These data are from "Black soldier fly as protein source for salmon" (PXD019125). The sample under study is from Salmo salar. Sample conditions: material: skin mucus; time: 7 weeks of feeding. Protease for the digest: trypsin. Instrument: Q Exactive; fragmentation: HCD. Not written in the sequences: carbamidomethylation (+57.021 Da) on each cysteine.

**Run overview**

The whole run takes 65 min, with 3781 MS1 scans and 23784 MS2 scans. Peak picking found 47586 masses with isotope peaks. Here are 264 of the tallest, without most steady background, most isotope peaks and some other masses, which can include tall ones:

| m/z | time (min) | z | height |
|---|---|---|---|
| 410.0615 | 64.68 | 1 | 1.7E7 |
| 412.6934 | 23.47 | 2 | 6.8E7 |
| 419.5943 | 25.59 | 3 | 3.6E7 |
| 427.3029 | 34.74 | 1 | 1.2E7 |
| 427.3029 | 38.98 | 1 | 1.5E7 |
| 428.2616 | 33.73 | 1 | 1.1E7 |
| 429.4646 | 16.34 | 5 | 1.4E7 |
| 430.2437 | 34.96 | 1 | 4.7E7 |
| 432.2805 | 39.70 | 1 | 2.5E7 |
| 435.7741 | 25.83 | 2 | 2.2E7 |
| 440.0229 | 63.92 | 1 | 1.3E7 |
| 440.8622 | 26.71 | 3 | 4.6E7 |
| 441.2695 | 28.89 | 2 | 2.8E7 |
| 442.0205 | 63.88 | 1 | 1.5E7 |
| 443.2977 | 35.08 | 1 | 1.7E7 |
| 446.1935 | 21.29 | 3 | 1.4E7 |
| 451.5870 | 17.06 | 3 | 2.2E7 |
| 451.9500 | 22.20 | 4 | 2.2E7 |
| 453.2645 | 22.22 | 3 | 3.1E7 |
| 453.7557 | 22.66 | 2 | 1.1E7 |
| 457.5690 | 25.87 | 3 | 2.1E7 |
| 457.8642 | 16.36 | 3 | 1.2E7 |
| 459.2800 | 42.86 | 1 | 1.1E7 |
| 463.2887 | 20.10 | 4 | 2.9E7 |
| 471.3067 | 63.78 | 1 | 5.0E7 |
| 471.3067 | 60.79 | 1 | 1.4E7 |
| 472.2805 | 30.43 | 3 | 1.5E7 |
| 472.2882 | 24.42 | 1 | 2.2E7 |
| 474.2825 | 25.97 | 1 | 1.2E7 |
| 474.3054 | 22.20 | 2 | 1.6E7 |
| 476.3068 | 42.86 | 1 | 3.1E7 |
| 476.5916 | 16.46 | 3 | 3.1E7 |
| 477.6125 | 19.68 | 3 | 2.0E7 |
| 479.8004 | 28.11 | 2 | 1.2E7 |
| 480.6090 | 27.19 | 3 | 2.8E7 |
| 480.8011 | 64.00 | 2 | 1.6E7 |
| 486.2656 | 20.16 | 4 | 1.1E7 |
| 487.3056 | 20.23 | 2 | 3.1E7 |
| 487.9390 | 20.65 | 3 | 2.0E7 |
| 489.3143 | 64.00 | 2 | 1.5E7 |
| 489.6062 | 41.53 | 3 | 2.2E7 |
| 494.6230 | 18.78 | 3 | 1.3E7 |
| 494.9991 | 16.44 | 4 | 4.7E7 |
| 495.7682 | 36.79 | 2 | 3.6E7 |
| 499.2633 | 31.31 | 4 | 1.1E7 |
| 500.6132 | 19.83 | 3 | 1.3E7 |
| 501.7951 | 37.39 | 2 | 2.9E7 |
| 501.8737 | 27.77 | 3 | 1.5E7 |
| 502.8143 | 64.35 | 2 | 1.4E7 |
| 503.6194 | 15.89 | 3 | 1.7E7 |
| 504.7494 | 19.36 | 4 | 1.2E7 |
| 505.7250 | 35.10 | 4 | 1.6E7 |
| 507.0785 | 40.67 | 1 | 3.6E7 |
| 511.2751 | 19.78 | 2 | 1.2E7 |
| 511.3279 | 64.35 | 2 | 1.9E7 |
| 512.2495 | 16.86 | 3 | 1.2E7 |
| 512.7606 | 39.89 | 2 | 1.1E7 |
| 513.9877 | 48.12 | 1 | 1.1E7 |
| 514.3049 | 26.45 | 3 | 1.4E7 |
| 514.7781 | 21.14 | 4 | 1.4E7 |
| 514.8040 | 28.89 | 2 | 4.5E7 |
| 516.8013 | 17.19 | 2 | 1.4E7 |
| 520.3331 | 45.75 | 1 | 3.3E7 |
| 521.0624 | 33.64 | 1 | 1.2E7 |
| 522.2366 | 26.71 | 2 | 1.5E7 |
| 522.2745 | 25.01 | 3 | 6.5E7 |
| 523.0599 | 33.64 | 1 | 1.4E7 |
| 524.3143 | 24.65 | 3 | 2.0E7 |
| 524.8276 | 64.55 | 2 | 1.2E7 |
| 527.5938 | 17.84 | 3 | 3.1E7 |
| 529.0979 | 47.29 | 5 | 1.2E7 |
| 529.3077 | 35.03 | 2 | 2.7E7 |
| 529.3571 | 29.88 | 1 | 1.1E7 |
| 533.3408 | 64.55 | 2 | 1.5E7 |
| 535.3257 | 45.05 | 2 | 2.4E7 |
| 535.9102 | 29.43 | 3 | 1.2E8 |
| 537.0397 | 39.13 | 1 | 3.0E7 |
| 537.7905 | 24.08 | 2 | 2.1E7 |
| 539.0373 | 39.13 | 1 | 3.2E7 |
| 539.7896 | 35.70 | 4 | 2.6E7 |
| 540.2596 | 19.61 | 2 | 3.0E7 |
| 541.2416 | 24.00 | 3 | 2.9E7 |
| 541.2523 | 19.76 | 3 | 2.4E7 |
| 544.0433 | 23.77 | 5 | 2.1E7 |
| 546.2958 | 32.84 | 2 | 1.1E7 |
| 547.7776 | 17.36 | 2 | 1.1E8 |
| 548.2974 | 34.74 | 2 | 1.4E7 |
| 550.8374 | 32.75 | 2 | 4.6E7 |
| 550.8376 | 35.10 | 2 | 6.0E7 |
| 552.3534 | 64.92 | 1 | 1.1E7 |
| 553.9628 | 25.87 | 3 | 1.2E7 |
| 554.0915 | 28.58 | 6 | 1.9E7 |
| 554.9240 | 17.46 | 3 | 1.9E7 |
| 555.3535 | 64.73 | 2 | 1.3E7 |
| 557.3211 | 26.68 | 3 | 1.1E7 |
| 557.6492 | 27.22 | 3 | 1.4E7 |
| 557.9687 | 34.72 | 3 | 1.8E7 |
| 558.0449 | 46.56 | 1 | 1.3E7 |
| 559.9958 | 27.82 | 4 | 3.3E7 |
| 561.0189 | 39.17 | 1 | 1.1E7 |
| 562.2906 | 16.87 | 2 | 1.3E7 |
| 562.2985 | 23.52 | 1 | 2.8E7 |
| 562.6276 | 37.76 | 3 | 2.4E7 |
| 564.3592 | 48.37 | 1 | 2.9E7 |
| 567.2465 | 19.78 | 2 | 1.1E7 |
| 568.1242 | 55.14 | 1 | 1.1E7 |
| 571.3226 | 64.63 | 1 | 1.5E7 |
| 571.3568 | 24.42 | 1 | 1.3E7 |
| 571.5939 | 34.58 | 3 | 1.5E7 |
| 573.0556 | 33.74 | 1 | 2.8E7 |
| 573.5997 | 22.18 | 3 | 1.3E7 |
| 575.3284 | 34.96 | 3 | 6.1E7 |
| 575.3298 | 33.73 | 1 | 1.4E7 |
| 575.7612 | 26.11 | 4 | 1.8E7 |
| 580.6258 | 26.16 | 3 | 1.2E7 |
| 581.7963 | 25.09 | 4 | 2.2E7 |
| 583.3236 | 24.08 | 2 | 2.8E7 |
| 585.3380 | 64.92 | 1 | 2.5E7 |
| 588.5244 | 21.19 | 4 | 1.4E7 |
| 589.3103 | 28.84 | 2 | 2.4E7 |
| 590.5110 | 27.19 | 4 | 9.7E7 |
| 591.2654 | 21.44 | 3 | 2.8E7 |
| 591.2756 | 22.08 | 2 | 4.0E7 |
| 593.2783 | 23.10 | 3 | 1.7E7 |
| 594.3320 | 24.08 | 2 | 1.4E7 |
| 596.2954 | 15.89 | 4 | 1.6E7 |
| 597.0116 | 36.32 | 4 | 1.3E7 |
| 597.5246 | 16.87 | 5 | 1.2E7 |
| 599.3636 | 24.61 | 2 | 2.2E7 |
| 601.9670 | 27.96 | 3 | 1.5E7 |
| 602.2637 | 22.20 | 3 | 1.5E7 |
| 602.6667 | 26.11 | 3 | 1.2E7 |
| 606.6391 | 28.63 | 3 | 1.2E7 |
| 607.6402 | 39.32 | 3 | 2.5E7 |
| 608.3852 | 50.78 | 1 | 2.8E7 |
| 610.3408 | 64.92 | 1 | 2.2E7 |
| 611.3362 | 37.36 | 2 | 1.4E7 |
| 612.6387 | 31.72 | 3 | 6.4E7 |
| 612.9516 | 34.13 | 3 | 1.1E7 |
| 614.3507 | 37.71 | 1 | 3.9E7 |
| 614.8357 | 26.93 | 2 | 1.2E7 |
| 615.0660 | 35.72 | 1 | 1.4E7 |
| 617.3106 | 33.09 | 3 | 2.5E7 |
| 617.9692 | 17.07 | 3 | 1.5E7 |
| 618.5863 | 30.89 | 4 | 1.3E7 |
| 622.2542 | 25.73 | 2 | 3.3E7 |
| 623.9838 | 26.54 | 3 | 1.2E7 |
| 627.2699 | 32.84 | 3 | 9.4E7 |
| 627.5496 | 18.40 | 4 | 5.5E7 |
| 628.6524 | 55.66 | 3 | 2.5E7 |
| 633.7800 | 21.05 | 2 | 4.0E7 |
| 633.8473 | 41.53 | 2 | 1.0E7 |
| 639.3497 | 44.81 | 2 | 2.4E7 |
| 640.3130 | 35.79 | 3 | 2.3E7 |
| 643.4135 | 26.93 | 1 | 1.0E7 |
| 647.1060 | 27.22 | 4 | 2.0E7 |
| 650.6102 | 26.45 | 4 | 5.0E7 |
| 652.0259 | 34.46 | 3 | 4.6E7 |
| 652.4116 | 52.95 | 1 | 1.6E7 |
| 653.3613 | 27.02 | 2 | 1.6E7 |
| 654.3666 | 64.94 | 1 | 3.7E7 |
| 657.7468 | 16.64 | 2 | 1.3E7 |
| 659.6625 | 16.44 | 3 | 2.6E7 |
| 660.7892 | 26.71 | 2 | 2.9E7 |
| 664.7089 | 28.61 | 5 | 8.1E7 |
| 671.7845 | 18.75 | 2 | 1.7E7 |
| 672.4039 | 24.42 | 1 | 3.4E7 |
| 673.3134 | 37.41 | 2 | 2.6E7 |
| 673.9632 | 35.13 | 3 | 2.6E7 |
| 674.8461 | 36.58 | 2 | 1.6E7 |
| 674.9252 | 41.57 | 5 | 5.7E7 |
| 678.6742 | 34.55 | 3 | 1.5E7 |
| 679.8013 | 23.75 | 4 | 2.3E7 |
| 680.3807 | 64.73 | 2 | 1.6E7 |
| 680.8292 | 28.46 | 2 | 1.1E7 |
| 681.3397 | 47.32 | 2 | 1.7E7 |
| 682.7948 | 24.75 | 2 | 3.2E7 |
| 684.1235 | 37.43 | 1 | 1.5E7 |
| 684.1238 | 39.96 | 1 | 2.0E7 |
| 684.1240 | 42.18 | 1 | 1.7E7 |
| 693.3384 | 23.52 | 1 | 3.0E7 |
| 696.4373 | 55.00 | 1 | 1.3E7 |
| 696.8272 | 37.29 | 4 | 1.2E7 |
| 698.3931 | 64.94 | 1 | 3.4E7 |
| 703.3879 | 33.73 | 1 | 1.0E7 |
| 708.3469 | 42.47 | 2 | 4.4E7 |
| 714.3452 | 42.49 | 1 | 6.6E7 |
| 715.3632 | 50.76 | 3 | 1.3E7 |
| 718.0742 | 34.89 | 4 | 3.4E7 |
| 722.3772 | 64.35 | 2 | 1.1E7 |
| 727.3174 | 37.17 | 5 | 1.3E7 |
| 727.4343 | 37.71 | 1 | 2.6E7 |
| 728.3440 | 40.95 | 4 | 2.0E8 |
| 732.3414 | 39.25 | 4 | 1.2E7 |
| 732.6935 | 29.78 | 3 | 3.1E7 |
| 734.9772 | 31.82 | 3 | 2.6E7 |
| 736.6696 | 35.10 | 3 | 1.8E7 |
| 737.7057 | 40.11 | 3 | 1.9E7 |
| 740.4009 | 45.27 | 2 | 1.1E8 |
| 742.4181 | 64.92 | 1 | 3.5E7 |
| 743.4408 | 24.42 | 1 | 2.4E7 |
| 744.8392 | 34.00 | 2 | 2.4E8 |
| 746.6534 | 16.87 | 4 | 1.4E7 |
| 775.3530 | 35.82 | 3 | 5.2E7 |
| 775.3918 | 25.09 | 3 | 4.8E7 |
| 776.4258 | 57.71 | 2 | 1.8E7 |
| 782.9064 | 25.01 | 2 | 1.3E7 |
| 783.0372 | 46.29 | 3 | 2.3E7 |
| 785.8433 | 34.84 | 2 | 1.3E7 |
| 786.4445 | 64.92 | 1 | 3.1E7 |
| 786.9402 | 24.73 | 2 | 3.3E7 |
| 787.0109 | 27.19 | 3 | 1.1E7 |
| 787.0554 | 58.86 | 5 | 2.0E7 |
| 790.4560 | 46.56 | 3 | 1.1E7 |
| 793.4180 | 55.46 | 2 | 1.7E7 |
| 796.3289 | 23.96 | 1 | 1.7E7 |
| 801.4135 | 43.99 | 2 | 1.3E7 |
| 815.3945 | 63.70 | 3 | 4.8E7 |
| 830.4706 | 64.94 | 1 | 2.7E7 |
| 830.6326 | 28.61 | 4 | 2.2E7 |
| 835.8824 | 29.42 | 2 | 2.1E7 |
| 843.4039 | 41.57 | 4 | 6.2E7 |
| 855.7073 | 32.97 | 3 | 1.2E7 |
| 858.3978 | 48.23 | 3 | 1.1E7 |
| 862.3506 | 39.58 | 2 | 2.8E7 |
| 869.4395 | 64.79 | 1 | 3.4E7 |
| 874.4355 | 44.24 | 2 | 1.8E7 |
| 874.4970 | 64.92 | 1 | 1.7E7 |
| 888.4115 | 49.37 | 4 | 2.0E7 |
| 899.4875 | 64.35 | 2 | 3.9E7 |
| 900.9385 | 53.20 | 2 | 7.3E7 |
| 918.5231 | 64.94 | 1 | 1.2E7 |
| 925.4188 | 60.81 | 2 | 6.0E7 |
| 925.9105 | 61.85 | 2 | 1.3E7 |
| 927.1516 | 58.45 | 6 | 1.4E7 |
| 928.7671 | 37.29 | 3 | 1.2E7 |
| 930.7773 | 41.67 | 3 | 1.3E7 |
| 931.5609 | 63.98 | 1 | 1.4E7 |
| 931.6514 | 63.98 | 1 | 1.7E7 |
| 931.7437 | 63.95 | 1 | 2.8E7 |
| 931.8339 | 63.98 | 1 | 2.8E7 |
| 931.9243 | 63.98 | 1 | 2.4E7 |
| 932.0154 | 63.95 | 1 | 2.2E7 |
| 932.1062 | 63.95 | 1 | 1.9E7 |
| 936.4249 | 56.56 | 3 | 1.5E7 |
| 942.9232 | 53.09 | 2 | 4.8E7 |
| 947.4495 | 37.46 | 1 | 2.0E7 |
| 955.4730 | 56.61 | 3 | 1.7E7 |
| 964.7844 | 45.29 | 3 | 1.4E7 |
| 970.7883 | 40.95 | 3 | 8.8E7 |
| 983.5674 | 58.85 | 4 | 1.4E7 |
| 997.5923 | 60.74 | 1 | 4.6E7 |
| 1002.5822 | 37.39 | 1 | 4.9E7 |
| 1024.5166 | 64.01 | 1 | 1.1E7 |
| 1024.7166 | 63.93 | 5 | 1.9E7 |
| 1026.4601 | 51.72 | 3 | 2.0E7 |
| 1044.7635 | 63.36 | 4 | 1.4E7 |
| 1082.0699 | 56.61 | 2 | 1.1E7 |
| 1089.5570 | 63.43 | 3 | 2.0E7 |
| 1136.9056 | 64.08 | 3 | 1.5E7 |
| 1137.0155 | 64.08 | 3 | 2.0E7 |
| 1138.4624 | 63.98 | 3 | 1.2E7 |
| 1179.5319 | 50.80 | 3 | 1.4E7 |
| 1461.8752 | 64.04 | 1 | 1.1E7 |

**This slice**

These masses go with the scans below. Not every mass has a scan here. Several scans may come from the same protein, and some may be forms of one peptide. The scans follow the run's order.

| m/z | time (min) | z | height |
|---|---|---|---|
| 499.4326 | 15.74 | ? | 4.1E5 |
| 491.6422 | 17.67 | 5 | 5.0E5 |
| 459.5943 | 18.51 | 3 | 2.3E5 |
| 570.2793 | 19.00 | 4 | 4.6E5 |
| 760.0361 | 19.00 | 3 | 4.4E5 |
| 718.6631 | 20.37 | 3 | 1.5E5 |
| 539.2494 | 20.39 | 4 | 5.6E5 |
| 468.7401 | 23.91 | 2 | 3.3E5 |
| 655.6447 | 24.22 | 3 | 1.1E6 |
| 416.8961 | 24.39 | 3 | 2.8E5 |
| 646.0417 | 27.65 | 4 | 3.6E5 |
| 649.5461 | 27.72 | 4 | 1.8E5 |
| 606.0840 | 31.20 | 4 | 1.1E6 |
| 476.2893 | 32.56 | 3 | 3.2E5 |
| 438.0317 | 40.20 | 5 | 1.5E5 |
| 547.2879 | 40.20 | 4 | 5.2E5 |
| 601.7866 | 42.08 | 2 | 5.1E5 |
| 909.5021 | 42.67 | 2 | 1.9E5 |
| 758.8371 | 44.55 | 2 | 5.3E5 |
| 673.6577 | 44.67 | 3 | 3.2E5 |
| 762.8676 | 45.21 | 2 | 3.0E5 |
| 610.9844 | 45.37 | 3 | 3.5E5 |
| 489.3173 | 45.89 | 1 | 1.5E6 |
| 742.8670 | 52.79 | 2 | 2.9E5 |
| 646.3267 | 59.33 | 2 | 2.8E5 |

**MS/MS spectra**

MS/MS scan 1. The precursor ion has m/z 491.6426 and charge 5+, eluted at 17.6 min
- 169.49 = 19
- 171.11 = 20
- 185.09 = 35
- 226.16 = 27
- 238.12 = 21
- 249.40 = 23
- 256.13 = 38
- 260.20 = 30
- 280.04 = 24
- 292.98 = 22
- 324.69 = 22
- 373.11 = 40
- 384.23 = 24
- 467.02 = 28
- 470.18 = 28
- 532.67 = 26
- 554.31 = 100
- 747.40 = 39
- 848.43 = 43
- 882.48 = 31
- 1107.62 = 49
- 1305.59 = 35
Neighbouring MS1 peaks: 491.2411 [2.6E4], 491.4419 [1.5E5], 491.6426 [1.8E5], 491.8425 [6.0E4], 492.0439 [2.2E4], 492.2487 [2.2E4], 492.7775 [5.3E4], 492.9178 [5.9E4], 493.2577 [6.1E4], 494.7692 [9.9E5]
Possible peptides:
1. VAKQCPDCPSAMPKDHQEILK via the M+2 peak	0.90
From: Fetuin B (fetub, A0A1S3KK24)
Peak labels: 171.11 -> b2, 226.16 -> internal PK, 260.20 -> y2, 384.23 -> y6 2+, 470.18 -> internal PDCP, 554.31 -> y9 2+, 747.40 -> y13 2+, 882.48 -> y7, 1107.62 -> y9

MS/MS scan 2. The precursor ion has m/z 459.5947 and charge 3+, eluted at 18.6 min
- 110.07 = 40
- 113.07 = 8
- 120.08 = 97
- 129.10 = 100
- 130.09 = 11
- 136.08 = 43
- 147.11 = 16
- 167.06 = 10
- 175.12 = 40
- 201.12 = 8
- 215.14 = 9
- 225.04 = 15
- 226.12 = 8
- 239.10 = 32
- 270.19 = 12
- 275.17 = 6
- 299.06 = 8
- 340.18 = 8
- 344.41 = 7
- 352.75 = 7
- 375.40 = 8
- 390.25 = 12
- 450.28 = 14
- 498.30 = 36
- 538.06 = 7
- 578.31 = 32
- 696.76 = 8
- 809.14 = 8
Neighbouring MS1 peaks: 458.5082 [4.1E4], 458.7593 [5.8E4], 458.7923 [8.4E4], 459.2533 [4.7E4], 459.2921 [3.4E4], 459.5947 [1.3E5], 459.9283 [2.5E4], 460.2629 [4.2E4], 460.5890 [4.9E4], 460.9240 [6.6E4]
Possible peptides:
1. IRVELSTGMSRK	0.95
From: Splicing factor, arginine/serine-rich 7 (SFRS7, B9EPP2)
Peak labels: 129.10 -> y1-H2O, 130.09 -> y1-NH3, 147.11 -> y1, 270.19 -> b2, 340.18 -> y6 2+, 390.25 -> y3, 498.30 -> b4, 578.31 -> y5

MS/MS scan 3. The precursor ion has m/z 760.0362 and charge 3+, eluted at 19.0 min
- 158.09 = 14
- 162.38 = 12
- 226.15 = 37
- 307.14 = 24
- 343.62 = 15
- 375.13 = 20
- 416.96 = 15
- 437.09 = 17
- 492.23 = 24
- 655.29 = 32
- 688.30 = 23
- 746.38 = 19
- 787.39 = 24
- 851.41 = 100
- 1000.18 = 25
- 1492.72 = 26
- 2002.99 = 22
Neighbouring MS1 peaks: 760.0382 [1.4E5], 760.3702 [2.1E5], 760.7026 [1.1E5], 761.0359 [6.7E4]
Possible peptides:
1. NAKDCVVPKAENTPVYGQCK	0.90
From: Fetuin B (fetub, A0A1S3KK24)
Peak labels: 158.09 -> a2, 226.15 -> internal PK, 307.14 -> y2, 492.23 -> y4, 655.29 -> y5, 688.30 -> b6, 787.39 -> b7, 851.41 -> y7

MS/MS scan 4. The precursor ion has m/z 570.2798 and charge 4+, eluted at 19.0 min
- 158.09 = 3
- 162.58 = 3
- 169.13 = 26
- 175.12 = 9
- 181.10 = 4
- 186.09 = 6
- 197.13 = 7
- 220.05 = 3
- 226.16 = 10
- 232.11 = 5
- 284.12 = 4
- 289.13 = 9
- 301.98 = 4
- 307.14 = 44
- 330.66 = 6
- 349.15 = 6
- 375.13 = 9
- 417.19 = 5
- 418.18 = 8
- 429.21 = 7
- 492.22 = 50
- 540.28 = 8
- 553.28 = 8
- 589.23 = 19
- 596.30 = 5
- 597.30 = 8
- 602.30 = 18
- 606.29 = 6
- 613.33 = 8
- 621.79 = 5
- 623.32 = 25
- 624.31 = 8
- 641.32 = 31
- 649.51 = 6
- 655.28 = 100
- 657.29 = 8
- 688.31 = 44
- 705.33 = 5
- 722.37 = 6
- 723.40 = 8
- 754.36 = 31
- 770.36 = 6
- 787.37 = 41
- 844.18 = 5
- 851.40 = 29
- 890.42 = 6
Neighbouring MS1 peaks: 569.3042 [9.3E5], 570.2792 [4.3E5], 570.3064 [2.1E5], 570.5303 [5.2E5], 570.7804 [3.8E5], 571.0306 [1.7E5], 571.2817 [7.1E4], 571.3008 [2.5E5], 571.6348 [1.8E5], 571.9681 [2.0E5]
The same neutral mass as scan 3, in a different charge state and at about the same time. Shared peaks include that scan's b6, b7, y2, y4, y5 and y7.
Possible peptides:
1. NAKDCVVPKAENTPVYGQCK	0.99
From: Fetuin B (fetub, A0A1S3KK24)
Peak labels: 158.09 -> a2, 169.13 -> internal VP-CO, 186.09 -> b2, 197.13 -> internal VP, 226.16 -> internal PK, 289.13 -> y2-H2O, 307.14 -> y2, 349.15 -> internal YGQ, 375.13 -> internal DCV, 417.19 -> y3-H2O, 418.18 -> y3-NH3, 429.21 -> b4, 492.22 -> y4, 540.28 -> internal PKAEN, 589.23 -> b5, 641.32 -> internal PKAENT, 655.28 -> y5, 688.31 -> b6, 754.36 -> y6, 770.36 -> b7-NH3, 787.37 -> b7, 851.40 -> y7

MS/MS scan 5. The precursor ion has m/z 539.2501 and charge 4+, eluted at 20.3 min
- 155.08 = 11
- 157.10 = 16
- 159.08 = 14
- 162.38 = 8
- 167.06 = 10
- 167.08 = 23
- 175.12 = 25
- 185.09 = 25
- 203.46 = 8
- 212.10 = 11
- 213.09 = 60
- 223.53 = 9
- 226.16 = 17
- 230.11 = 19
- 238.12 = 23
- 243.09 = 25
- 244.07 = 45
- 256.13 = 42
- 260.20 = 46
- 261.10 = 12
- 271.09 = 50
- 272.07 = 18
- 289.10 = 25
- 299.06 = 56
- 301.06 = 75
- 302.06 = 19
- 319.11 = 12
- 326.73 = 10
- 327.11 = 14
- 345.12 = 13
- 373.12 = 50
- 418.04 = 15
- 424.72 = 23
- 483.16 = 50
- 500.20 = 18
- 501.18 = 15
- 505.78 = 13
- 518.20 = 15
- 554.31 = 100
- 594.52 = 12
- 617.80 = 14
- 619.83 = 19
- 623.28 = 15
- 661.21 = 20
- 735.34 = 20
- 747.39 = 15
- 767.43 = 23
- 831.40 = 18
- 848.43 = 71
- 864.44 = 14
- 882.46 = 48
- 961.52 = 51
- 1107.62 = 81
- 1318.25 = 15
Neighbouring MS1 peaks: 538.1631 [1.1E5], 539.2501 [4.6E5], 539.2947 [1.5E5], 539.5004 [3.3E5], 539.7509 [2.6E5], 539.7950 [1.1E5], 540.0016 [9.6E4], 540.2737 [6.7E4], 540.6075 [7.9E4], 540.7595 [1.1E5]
Possible peptides:
1. QCPDCPSAMPKDHQEILK	0.99
From: Fetuin B (fetub, A0A1S3KK24)
Peak labels: 238.12 -> internal PSA-H2O, 256.13 -> internal PSA, 260.20 -> y2, 261.10 -> a2, 271.09 -> b2-H2O, 272.07 -> b2-NH3, 289.10 -> b2, 327.11 -> internal CPS-H2O, 345.12 -> internal CPS, 373.12 -> internal CPD, 483.16 -> b4-H2O, 501.18 -> b4, 505.78 -> y8 2+, 554.31 -> y9 2+, 619.83 -> y10 2+, 661.21 -> b5, 735.34 -> internal PKDHQE, 747.39 -> y13 2+, 767.43 -> y6, 882.46 -> y7, 1107.62 -> y9

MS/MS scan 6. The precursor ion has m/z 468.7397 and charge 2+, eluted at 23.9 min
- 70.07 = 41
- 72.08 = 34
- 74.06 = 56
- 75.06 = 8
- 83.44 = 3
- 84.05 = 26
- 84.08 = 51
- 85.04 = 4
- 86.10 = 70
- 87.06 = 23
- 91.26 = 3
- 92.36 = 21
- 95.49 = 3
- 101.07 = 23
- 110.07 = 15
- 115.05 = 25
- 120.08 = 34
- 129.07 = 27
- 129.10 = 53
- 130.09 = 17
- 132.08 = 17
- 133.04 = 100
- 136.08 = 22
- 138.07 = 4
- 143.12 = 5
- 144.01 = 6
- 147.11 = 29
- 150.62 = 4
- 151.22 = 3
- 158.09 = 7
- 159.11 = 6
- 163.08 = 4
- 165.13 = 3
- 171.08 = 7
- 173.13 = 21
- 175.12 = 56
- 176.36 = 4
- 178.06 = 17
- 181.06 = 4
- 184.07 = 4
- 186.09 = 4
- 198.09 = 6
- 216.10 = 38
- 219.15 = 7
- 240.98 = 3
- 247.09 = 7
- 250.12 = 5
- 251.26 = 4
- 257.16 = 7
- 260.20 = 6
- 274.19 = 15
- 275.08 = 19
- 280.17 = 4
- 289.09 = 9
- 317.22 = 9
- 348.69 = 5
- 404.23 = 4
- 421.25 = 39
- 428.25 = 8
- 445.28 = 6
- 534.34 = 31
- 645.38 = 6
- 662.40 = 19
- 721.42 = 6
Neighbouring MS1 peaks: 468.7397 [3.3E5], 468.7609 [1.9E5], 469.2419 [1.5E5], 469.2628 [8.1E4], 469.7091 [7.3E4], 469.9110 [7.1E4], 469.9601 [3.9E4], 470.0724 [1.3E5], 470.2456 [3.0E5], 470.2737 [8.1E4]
Possible peptides:
1. GGCQIFVR	0.99
From: Myelin expression factor 2 isoform X1 (LOC106562540, A0A1S3KWH0)
Peak labels: 72.08 -> Imm-V, 84.05 -> Imm-Q-NH3, 86.10 -> Imm-L/I, 87.06 -> a2, 101.07 -> Imm-Q, 115.05 -> b2, 120.08 -> Imm-F, 133.04 -> Imm-C(cam), 158.09 -> y1-NH3, 175.12 -> y1, 247.09 -> a3, 257.16 -> y2-NH3, 274.19 -> y2, 275.08 -> b3, 404.23 -> y3-NH3, 421.25 -> y3, 534.34 -> y4, 645.38 -> y5-NH3, 662.40 -> y5

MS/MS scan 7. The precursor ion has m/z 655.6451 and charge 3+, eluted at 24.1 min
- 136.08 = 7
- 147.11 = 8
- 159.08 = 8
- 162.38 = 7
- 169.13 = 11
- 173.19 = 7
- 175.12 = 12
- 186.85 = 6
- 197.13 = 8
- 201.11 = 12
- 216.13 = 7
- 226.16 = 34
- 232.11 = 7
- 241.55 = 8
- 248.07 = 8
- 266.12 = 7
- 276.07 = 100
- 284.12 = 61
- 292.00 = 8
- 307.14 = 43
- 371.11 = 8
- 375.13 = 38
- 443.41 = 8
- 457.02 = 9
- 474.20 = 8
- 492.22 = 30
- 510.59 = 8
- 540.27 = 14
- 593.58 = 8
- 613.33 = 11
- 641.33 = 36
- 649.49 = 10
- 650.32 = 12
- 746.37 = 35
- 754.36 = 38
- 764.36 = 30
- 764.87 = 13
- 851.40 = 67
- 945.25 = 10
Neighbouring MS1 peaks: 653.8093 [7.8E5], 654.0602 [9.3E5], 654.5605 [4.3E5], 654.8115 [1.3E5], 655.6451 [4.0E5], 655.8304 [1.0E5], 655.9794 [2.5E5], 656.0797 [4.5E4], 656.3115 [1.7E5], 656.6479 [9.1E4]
Compared with scan 3, the neutral mass is about 313.17 Da lighter. Recurring here: that scan's y2, y4 and y7. Shifted by that mass: scan 3's b6 to 375.13 (b3 here).
Possible peptides:
1. DCVVPKAENTPVYGQCK	0.99
From: Fetuin B (fetub, A0A1S3KK24)
Peak labels: 136.08 -> Imm-Y, 147.11 -> y1, 169.13 -> internal VP-CO, 197.13 -> internal VP, 226.16 -> internal PK, 248.07 -> a2, 276.07 -> b2, 307.14 -> y2, 375.13 -> b3, 474.20 -> b4, 492.22 -> y4, 540.27 -> internal PKAEN, 746.37 -> y13 2+, 754.36 -> y6, 851.40 -> y7

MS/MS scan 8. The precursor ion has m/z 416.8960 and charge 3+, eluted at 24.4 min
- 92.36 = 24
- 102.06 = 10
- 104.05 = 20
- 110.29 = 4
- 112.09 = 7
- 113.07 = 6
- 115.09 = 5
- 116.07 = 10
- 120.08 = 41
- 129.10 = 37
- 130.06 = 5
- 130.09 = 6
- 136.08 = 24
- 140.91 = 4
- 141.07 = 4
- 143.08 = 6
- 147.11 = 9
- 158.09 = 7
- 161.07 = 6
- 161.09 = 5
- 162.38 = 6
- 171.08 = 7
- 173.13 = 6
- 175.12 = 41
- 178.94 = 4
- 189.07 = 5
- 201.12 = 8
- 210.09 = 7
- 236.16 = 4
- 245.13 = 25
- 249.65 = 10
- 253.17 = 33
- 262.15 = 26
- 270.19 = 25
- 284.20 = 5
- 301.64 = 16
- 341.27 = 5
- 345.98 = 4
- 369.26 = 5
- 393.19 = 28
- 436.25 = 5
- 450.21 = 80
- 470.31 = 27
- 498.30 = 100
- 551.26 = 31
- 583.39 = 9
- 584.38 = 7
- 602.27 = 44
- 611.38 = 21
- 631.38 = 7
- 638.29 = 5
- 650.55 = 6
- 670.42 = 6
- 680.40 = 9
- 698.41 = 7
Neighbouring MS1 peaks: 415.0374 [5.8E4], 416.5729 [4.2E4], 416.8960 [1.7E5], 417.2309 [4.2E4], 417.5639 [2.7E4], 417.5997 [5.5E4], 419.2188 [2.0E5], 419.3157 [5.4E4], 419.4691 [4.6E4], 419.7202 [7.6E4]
Relative to scan 2, this peptide measures about 128.10 Da lighter. The peaks in common include that scan's b2 and b4. Moved by the same mass: that scan's y3 to 262.15 (y2 here), y5 to 450.21 (y4 here).
Possible peptides:
1. IRVELSTGMSR	0.99
From: Splicing factor, arginine/serine-rich 7 (SFRS7, B9EPP2)
Peak labels: 102.06 -> Imm-E, 104.05 -> Imm-M, 112.09 -> Imm-R-NH3, 158.09 -> y1-NH3, 161.07 -> internal GM-CO, 173.13 -> internal LS-CO, 175.12 -> y1, 189.07 -> internal GM, 201.12 -> internal LS, 245.13 -> y2-NH3, 249.65 -> b4 2+, 253.17 -> b2-NH3, 262.15 -> y2, 270.19 -> b2, 341.27 -> a3, 369.26 -> b3, 393.19 -> y3, 450.21 -> y4, 470.31 -> a4, 498.30 -> b4, 551.26 -> y5, 583.39 -> a5, 611.38 -> b5, 638.29 -> y6, 670.42 -> a6, 680.40 -> b6-H2O, 698.41 -> b6

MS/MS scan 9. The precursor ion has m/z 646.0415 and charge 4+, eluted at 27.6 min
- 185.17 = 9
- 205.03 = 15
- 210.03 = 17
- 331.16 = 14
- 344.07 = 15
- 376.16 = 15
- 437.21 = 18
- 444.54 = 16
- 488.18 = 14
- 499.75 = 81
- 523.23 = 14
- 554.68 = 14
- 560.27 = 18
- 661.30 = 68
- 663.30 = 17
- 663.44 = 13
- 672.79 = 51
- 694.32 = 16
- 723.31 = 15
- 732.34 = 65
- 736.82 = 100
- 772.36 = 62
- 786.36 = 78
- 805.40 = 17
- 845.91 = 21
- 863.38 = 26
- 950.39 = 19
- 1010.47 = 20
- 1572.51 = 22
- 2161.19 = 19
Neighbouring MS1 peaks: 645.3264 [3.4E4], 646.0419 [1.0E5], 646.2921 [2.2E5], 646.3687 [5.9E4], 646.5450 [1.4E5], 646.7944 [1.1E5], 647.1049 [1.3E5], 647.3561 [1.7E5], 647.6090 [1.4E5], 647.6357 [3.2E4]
Possible peptides:
1. LRRECPADECGAGVFMASHFDR	0.90
From: Ubiquitin-ribosomal protein eS31 fusion protein (UBIQ, B9ELE8)
Peak labels: 331.16 -> y5 2+, 437.21 -> y3, 499.75 -> b8 2+, 661.30 -> y5, 672.79 -> b11 2+, 732.34 -> y6, 736.82 -> b13 2+, 786.36 -> b14 2+, 863.38 -> y7

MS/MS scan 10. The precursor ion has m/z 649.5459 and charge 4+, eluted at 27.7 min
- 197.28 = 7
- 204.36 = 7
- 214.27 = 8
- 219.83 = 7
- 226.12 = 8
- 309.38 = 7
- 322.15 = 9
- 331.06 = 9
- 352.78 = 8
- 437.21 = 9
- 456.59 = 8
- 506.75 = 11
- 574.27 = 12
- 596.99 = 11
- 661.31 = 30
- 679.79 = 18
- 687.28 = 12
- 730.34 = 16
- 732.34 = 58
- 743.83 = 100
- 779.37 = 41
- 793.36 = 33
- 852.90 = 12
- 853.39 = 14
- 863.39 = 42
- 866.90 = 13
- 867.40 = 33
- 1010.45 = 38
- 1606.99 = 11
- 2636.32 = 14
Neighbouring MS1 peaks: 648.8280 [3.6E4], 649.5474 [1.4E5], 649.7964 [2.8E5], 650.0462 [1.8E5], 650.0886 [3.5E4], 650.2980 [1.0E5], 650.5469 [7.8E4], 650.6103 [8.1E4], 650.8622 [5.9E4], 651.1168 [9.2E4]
Possible peptides:
1. LRRECPAEECGAGVFMASHFDR	0.90
From: a variant or close relative of Ubiquitin-ribosomal protein eS31 fusion protein (UBIQ, B9ELE8)
Peak labels: 322.15 -> y5-H2O 2+, 437.21 -> y3, 506.75 -> b8 2+, 574.27 -> y4, 661.31 -> y5, 679.79 -> b11 2+, 732.34 -> y6, 743.83 -> b13 2+, 793.36 -> b14 2+, 863.39 -> y7, 866.90 -> b15 2+, 1010.45 -> y8

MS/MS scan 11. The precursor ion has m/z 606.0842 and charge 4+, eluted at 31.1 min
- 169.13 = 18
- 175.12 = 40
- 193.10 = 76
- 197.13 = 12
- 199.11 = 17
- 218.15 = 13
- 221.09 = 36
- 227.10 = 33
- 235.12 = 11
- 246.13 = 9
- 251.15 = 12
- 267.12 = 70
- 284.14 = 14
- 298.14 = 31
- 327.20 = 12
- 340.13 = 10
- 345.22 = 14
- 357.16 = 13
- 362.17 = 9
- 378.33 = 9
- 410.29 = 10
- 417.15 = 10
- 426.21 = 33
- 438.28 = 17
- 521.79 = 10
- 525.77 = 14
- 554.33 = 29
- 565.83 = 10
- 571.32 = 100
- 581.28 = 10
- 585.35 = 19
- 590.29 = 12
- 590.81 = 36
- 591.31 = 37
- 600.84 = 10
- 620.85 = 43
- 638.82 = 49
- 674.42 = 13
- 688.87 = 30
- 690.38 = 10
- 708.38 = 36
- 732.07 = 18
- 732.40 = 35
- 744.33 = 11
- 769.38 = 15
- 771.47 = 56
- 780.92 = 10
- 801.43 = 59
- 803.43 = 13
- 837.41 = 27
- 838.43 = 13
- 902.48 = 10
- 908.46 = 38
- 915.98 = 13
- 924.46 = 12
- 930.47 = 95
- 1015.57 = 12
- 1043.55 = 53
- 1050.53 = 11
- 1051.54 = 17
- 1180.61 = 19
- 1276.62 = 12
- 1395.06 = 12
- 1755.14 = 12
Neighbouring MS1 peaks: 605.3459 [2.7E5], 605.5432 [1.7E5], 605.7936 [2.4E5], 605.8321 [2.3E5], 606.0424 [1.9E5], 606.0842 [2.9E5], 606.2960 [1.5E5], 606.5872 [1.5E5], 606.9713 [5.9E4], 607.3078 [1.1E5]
Possible peptides:
1. RPIAFTDEIHPVCLPTKQVAK via the M+1 peak	0.98
From: Prothrombin (LOC106561958, A0A1S3KUC3)
Peak labels: 175.12 -> b3-H2O 2+, 218.15 -> y2, 327.20 -> internal PTK, 357.16 -> internal PVC, 410.29 -> a4, 438.28 -> b4, 554.33 -> internal PTKQV, 585.35 -> b5, 590.81 -> b10 2+, 591.31 -> b10 2+ 13C, 620.85 -> y11 2+, 674.42 -> y6, 688.87 -> b12 2+, 771.47 -> y7, 801.43 -> b7, 902.48 -> a8, 924.46 -> b16 2+, 930.47 -> b8, 1043.55 -> b9, 1180.61 -> b10

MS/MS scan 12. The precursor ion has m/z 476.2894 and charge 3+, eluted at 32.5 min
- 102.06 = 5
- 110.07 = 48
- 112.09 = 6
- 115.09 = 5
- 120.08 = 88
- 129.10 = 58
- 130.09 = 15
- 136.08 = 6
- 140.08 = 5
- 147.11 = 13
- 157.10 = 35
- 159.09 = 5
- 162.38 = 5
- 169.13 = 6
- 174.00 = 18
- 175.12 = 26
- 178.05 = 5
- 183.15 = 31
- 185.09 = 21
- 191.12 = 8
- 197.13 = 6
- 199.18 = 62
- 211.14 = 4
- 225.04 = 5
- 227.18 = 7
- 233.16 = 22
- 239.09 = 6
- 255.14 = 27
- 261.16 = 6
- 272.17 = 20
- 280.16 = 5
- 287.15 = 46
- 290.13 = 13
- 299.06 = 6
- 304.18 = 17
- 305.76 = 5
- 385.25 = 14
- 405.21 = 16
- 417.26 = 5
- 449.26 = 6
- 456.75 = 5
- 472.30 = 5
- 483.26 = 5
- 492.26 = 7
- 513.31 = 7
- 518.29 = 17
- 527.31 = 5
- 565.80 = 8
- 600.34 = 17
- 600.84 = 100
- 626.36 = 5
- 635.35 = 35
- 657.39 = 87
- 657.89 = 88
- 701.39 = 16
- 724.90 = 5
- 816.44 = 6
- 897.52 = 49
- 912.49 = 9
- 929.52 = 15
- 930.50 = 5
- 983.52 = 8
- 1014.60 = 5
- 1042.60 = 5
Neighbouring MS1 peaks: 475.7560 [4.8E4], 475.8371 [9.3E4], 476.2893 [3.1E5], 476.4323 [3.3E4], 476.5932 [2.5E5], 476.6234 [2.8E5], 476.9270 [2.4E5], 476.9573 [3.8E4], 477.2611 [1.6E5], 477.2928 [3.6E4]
Possible peptides:
1. ILFRPVTSQLPR	0.99
From: Prohibitin (LOC106607260, A0A1S3S599)
Peak labels: 112.09 -> Imm-R-NH3, 120.08 -> Imm-F, 169.13 -> internal PV-CO, 175.12 -> y1, 183.15 -> internal LP-CO, 197.13 -> internal PV, 199.18 -> a2, 211.14 -> internal LP, 227.18 -> b2, 255.14 -> y2-NH3, 272.17 -> y2, 304.18 -> internal FR, 385.25 -> y3, 417.26 -> internal LFR, 449.26 -> y8 2+, 513.31 -> y4, 527.31 -> y9 2+, 600.34 -> y5, 600.84 -> y10 2+, 657.39 -> y11 2+, 657.89 -> y11 2+ 13C, 701.39 -> y6, 897.52 -> y8, 1014.60 -> a9, 1042.60 -> b9
Likely also present: SPLFASGLHLSGNK, 3+, precursor 476.59. Ions: 147.11 -> y1, 185.09 -> b2, 261.16 -> y2, 405.21 -> y4, 518.29 -> y5, 912.49 -> y9, 983.52 -> y10

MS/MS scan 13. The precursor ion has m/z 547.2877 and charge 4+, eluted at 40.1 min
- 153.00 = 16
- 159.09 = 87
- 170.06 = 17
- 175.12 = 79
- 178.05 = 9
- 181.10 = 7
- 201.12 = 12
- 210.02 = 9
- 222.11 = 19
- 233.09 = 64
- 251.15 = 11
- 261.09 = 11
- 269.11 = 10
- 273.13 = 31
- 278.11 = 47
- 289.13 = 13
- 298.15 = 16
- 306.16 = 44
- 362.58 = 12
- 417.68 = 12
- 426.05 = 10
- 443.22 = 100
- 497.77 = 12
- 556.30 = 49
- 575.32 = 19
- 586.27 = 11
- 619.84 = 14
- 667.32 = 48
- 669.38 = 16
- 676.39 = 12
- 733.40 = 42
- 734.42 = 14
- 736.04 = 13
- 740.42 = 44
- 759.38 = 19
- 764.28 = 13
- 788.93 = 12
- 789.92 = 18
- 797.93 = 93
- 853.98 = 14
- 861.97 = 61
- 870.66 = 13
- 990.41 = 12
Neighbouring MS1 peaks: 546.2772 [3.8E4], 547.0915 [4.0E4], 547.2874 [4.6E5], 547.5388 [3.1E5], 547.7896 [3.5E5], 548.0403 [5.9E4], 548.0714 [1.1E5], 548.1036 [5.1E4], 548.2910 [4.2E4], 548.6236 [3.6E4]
Possible peptides:
1. YNWKENLNRDIALLHMR	0.99
From: Prothrombin (LOC106561958, A0A1S3KUC3)
Peak labels: 159.09 -> Imm-W, 175.12 -> y1, 222.11 -> y3 2+, 251.15 -> internal LH, 261.09 -> b2-NH3, 269.11 -> internal HM, 278.11 -> b2, 289.13 -> y2-NH3, 306.16 -> y2, 443.22 -> y3, 556.30 -> y4, 619.84 -> y10 2+, 667.32 -> b10 2+, 669.38 -> y5, 676.39 -> y11 2+, 733.40 -> y12 2+, 740.42 -> y6, 759.38 -> b12 2+, 797.93 -> y13 2+, 861.97 -> y14 2+

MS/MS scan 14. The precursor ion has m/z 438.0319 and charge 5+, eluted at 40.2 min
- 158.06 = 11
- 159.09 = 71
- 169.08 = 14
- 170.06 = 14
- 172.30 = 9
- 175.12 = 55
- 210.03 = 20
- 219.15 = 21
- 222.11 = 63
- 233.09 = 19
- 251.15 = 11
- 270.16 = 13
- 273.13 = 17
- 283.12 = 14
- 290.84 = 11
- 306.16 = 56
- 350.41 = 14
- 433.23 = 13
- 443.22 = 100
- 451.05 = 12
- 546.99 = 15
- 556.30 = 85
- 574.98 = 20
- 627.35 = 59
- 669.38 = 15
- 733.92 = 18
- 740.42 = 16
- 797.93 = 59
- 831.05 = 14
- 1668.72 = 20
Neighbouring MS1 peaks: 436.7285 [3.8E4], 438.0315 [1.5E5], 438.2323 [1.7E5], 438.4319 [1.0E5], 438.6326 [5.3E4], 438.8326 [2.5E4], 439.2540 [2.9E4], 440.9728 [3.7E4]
The same neutral mass as scan 13, in a different charge state and at about the same time. Shared peaks include that scan's y1, y2, y3, y3 2+, y4, y5, y6 and y13 2+.
Possible peptides:
1. YNWKENLNRDIALLHMR	0.99
From: Prothrombin (LOC106561958, A0A1S3KUC3)
Peak labels: 159.09 -> Imm-W, 175.12 -> y1, 222.11 -> y3 2+, 251.15 -> internal LH, 306.16 -> y2, 443.22 -> y3, 556.30 -> y4, 574.98 -> y14 3+, 669.38 -> y5, 740.42 -> y6, 797.93 -> y13 2+

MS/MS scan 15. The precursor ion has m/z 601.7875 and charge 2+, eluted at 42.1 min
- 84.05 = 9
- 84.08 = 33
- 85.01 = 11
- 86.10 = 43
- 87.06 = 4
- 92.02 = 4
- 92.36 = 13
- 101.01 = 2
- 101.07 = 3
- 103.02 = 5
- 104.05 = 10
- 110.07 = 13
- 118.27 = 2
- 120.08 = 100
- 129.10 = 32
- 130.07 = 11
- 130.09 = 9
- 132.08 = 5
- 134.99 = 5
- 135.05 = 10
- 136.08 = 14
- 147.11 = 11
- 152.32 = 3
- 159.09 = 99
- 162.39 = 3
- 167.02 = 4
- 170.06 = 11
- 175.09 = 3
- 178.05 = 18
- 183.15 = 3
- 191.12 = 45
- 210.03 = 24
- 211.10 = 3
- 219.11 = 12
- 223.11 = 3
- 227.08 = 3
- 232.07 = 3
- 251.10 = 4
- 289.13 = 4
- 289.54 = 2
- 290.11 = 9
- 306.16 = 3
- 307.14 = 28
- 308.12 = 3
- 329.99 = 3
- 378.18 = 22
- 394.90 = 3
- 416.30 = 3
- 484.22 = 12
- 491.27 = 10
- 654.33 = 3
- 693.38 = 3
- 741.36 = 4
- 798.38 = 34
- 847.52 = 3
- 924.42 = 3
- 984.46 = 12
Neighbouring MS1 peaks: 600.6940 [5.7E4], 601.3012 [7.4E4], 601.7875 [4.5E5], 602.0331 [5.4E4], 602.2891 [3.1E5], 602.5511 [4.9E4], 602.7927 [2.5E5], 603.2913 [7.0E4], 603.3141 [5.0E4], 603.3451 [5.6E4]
Possible peptides:
1. AFWGSYLACK	0.99
From: Prothrombin (LOC106561958, A0A1S3KUC3)
Peak labels: 84.08 -> Imm-K-NH3, 86.10 -> Imm-L/I, 120.08 -> Imm-F, 129.10 -> y1-H2O, 130.09 -> y1-NH3, 136.08 -> Imm-Y, 147.11 -> y1, 159.09 -> Imm-W, 191.12 -> a2, 219.11 -> b2, 223.11 -> internal SY-CO, 232.07 -> internal AC, 251.10 -> internal SY, 289.13 -> y2-H2O, 290.11 -> y2-NH3, 307.14 -> y2, 308.12 -> internal GSY, 378.18 -> y3, 484.22 -> y8-NH3 2+, 491.27 -> y4, 654.33 -> y5, 741.36 -> y6, 798.38 -> y7, 984.46 -> y8

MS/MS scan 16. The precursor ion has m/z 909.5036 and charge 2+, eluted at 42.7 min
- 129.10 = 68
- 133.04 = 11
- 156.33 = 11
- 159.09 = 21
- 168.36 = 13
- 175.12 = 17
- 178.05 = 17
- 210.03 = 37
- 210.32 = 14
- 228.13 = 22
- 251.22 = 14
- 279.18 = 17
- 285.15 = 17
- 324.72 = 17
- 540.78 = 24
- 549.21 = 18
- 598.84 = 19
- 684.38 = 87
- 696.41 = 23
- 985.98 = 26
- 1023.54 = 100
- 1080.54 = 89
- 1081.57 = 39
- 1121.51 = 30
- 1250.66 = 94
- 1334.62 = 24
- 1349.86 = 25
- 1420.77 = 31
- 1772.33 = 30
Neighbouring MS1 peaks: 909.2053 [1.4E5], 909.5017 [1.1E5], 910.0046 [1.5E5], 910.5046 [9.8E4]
Possible peptides:
1. GLGGIGLGLGPGGQPINANR	0.90
From: Myelin expression factor 2 isoform X1 (LOC106562540, A0A1S3KWH0)
Peak labels: 175.12 -> y1, 228.13 -> b3, 285.15 -> b4, 540.78 -> y11 2+, 684.38 -> y6, 1023.54 -> y10, 1080.54 -> y11, 1250.66 -> y13, 1420.77 -> y15

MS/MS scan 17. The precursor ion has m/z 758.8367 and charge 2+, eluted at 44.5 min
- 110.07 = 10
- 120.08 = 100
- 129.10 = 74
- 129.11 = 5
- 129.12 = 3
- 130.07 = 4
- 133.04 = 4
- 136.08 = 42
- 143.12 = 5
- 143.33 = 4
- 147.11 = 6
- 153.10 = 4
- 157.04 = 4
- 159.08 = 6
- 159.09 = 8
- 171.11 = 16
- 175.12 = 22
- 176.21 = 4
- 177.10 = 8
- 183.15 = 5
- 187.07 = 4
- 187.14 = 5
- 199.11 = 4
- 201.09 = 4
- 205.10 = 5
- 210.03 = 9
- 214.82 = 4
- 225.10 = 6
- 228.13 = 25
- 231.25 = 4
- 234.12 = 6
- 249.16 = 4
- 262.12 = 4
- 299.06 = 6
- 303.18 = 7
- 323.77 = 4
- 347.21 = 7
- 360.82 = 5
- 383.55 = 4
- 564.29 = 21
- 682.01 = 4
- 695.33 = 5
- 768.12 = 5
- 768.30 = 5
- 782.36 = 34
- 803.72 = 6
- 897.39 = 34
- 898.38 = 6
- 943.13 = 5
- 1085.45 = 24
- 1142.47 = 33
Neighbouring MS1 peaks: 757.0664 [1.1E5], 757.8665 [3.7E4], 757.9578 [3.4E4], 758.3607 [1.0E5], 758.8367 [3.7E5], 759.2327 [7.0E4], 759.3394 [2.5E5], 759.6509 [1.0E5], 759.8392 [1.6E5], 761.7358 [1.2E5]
Possible peptides:
1. LGGFGGMDSMGGFGAR	0.99
From: Myelin expression factor 2 isoform X1 (LOC106562540, A0A1S3KWH0)
Peak labels: 120.08 -> Imm-F, 129.11 -> Imm-R, 143.12 -> a2, 153.10 -> b2-H2O, 171.11 -> b2, 175.12 -> y1, 177.10 -> internal GF-CO, 205.10 -> internal GF, 228.13 -> b3, 262.12 -> internal GGF, 303.18 -> y3, 564.29 -> y6, 695.33 -> y7, 782.36 -> y8, 897.39 -> y9, 1085.45 -> y11, 1142.47 -> y12

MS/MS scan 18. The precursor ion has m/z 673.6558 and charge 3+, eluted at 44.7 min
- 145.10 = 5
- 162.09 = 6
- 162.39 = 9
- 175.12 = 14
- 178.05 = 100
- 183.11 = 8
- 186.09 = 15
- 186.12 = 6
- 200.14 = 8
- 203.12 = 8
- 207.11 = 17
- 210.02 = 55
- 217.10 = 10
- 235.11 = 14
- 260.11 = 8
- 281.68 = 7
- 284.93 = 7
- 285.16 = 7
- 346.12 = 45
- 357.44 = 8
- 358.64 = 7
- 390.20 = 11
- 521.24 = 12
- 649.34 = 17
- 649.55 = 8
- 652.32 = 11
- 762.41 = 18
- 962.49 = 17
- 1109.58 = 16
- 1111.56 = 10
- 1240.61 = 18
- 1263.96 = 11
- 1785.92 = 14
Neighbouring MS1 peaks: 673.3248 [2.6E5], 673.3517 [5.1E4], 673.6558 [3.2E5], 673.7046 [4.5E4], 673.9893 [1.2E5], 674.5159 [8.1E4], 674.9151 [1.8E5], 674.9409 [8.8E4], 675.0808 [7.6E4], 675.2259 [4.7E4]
Possible peptides:
1. FSVCGQVMFAEIKMEGGK via the M+1 peak	0.90
From: Myelin expression factor 2 isoform X1 (LOC106562540, A0A1S3KWH0)
Peak labels: 186.12 -> y2-H2O, 207.11 -> a2, 217.10 -> b2-H2O, 235.11 -> b2, 285.16 -> internal GQV, 346.12 -> internal CGQ, 390.20 -> y4, 521.24 -> y5, 649.34 -> y6, 762.41 -> y7, 962.49 -> y9, 1109.58 -> y10, 1240.61 -> y11

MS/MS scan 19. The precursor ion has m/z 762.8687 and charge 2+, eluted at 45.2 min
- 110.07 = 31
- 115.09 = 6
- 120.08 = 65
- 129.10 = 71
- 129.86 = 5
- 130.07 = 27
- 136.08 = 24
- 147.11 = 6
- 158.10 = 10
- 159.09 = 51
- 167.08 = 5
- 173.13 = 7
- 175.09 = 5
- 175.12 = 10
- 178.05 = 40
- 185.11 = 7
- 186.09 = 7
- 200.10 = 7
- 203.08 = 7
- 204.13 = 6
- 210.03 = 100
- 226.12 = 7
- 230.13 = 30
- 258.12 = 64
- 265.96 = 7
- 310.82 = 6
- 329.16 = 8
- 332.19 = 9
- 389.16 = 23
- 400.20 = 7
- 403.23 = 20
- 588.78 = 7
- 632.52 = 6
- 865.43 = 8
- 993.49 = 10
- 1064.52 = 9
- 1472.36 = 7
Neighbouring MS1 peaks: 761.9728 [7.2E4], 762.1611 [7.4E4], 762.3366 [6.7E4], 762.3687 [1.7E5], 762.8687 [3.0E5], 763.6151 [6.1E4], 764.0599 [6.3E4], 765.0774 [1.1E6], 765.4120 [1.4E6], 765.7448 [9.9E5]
Possible peptides:
1. WAMAAGASFLDAQGK via the M+1 peak	0.99
From: UDP-N-acetylhexosamine pyrophosphorylase-like protein 1 isoform X1 (uap1l1, A0A1S3M5Z1)
Peak labels: 120.08 -> Imm-F, 129.10 -> y1-H2O, 147.11 -> y1, 159.09 -> Imm-W, 175.09 -> internal AM-CO, 186.09 -> internal QG, 200.10 -> internal AQ, 203.08 -> internal AM, 204.13 -> y2, 230.13 -> a2, 258.12 -> b2, 332.19 -> y3, 389.16 -> b3, 403.23 -> y4, 865.43 -> y8, 993.49 -> y10, 1064.52 -> y11

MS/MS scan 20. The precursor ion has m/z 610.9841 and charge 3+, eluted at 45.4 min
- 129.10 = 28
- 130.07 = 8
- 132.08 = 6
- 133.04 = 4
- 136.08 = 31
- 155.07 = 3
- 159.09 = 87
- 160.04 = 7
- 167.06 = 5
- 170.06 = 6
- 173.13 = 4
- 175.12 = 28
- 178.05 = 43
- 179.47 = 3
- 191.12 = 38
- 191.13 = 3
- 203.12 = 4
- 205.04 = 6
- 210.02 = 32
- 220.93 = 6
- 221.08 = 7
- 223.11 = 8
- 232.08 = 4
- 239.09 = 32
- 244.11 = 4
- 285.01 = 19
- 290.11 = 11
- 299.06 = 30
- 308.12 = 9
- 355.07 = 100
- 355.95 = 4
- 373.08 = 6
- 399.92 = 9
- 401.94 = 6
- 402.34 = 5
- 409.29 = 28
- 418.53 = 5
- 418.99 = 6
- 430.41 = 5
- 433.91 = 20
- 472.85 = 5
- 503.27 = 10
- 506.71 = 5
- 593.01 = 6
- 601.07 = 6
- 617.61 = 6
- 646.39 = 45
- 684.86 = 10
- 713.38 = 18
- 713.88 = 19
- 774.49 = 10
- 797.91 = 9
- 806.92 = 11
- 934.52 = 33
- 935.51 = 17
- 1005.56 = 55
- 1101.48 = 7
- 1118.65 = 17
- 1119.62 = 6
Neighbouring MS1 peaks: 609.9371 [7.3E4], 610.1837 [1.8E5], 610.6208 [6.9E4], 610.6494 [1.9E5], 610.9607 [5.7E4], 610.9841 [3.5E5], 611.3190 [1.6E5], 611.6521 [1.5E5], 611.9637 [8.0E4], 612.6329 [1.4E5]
Possible peptides:
1. AFWGSYLACKGTSLLR via the M+1 peak	0.99
From: Prothrombin (LOC106561958, A0A1S3KUC3)
Peak labels: 133.04 -> Imm-C(cam), 136.08 -> Imm-Y, 159.09 -> Imm-W, 175.12 -> y1, 191.12 -> a2, 232.08 -> internal AC, 244.11 -> internal WG, 290.11 -> internal GSY-H2O, 308.12 -> internal GSY, 503.27 -> y9 2+, 646.39 -> y6, 684.86 -> y12 2+, 713.38 -> y13 2+, 713.88 -> y13 2+ 13C, 774.49 -> y7, 797.91 -> y14-NH3 2+, 934.52 -> y8, 1005.56 -> y9, 1118.65 -> y10

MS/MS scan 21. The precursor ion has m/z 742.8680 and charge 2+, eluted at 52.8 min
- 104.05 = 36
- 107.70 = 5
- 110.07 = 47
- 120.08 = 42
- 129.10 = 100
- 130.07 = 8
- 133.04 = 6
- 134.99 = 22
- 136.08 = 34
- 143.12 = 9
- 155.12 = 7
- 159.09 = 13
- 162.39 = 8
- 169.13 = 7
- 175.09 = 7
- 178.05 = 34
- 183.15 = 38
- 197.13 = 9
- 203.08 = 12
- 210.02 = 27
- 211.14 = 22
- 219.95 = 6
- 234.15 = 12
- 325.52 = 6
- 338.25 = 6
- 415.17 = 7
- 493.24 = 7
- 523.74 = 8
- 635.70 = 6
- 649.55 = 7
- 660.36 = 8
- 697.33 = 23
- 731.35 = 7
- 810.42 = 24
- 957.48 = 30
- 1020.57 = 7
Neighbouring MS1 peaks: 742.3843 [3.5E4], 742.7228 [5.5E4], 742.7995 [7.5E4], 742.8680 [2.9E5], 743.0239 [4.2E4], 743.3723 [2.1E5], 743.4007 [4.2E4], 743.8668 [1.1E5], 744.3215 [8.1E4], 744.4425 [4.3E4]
Possible peptides:
1. MADPIFIGFCVSK	0.99
From: UDP-N-acetylhexosamine pyrophosphorylase-like protein 1 isoform X1 (uap1l1, A0A1S3M5Z1)
Peak labels: 104.05 -> Imm-M, 120.08 -> Imm-F, 129.10 -> y1-H2O, 133.04 -> Imm-C(cam), 175.09 -> a2, 203.08 -> b2, 234.15 -> y2, 415.17 -> b4, 493.24 -> y4, 697.33 -> y6, 810.42 -> y7, 957.48 -> y8

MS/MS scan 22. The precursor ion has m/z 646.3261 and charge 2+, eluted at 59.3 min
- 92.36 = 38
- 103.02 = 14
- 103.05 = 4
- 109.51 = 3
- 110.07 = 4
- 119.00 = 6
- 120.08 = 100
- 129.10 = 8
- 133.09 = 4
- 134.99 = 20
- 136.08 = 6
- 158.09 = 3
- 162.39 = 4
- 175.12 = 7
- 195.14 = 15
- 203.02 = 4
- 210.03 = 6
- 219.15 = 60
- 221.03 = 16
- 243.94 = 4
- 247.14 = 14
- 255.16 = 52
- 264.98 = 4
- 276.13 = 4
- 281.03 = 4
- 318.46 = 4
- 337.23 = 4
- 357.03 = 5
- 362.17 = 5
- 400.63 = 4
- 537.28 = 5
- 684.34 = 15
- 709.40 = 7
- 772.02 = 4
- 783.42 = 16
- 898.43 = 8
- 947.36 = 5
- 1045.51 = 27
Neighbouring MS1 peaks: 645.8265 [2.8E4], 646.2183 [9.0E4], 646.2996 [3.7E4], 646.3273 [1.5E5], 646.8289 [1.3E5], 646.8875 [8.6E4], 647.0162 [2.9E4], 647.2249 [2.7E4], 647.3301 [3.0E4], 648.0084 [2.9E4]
Possible peptides:
1. FVFDVFQFSR	0.99
From: UDP-N-acetylhexosamine pyrophosphorylase-like protein 1 isoform X1 (uap1l1, A0A1S3M5Z1)
Peak labels: 120.08 -> Imm-F, 158.09 -> y1-NH3, 175.12 -> y1, 219.15 -> a2, 247.14 -> b2, 276.13 -> internal FQ, 362.17 -> internal VFD, 537.28 -> y4, 684.34 -> y5, 783.42 -> y6, 1045.51 -> y8

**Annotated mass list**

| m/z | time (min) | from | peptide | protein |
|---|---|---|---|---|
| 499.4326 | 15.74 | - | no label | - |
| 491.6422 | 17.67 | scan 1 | VAKQCPDCPSAMPKDHQEILK via the M+2 peak | fetub |
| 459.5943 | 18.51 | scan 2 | IRVELSTGMSRK | SFRS7 |
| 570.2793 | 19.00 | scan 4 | NAKDCVVPKAENTPVYGQCK | fetub |
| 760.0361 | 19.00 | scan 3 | NAKDCVVPKAENTPVYGQCK | fetub |
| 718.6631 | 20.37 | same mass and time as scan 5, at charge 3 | QCPDCPSAMPKDHQEILK | fetub |
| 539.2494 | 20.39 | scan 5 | QCPDCPSAMPKDHQEILK | fetub |
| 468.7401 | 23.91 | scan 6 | GGCQIFVR | Myelin expression factor 2 isoform X1 (A0A1S3KWH0) |
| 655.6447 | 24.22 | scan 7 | DCVVPKAENTPVYGQCK | fetub |
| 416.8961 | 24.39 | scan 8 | IRVELSTGMSR | SFRS7 |
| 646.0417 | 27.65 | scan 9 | LRRECPADECGAGVFMASHFDR | UBIQ |
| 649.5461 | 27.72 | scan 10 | LRRECPAEECGAGVFMASHFDR | a variant or close relative of UBIQ |
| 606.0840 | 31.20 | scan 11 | RPIAFTDEIHPVCLPTKQVAK via the M+1 peak | Prothrombin (A0A1S3KUC3) |
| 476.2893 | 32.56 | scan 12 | ILFRPVTSQLPR | Prohibitin (A0A1S3S599) |
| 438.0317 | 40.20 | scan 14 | YNWKENLNRDIALLHMR | Prothrombin (A0A1S3KUC3) |
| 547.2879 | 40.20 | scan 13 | YNWKENLNRDIALLHMR | Prothrombin (A0A1S3KUC3) |
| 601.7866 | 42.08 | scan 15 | AFWGSYLACK | Prothrombin (A0A1S3KUC3) |
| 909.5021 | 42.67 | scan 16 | GLGGIGLGLGPGGQPINANR | Myelin expression factor 2 isoform X1 (A0A1S3KWH0) |
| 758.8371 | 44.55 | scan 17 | LGGFGGMDSMGGFGAR | Myelin expression factor 2 isoform X1 (A0A1S3KWH0) |
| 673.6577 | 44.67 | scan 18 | FSVCGQVMFAEIKMEGGK via the M+1 peak | Myelin expression factor 2 isoform X1 (A0A1S3KWH0) |
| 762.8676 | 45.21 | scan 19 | WAMAAGASFLDAQGK via the M+1 peak | uap1l1 |
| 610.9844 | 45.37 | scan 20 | AFWGSYLACKGTSLLR via the M+1 peak | Prothrombin (A0A1S3KUC3) |
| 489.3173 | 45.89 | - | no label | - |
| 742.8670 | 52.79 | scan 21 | MADPIFIGFCVSK | uap1l1 |
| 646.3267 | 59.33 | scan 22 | FVFDVFQFSR | uap1l1 |

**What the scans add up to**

- Scans 1, 3, 4, 5 and 7: 4 peptides of Fetuin B (fetub, A0A1S3KK24). These scans cover residues 93-112 and 141-161 of its 515 residues.
- Scans 2 and 8: 2 peptides of Splicing factor, arginine/serine-rich 7 (SFRS7, B9EPP2). These scans cover residues 81-92 of its 272 residues.
- Scans 6, 16, 17 and 18: 4 peptides of Myelin expression factor 2 isoform X1 (LOC106562540, A0A1S3KWH0). These scans cover residues 368-387, 414-429, 532-539 and 554-571 of its 611 residues.
- Scans 9 and 10: 2 peptides of Ubiquitin-ribosomal protein eS31 fusion protein (UBIQ, B9ELE8) or of its close relatives.
- Scans 11, 13, 14, 15 and 20: 4 peptides of Prothrombin (LOC106561958, A0A1S3KUC3). These scans cover residues 81-96 and 450-487 of its 622 residues.
- Scans 19, 21 and 22: 3 peptides of UDP-N-acetylhexosamine pyrophosphorylase-like protein 1 isoform X1 (uap1l1, A0A1S3M5Z1). These scans cover residues 261-273, 383-392 and 433-447 of its 505 residues.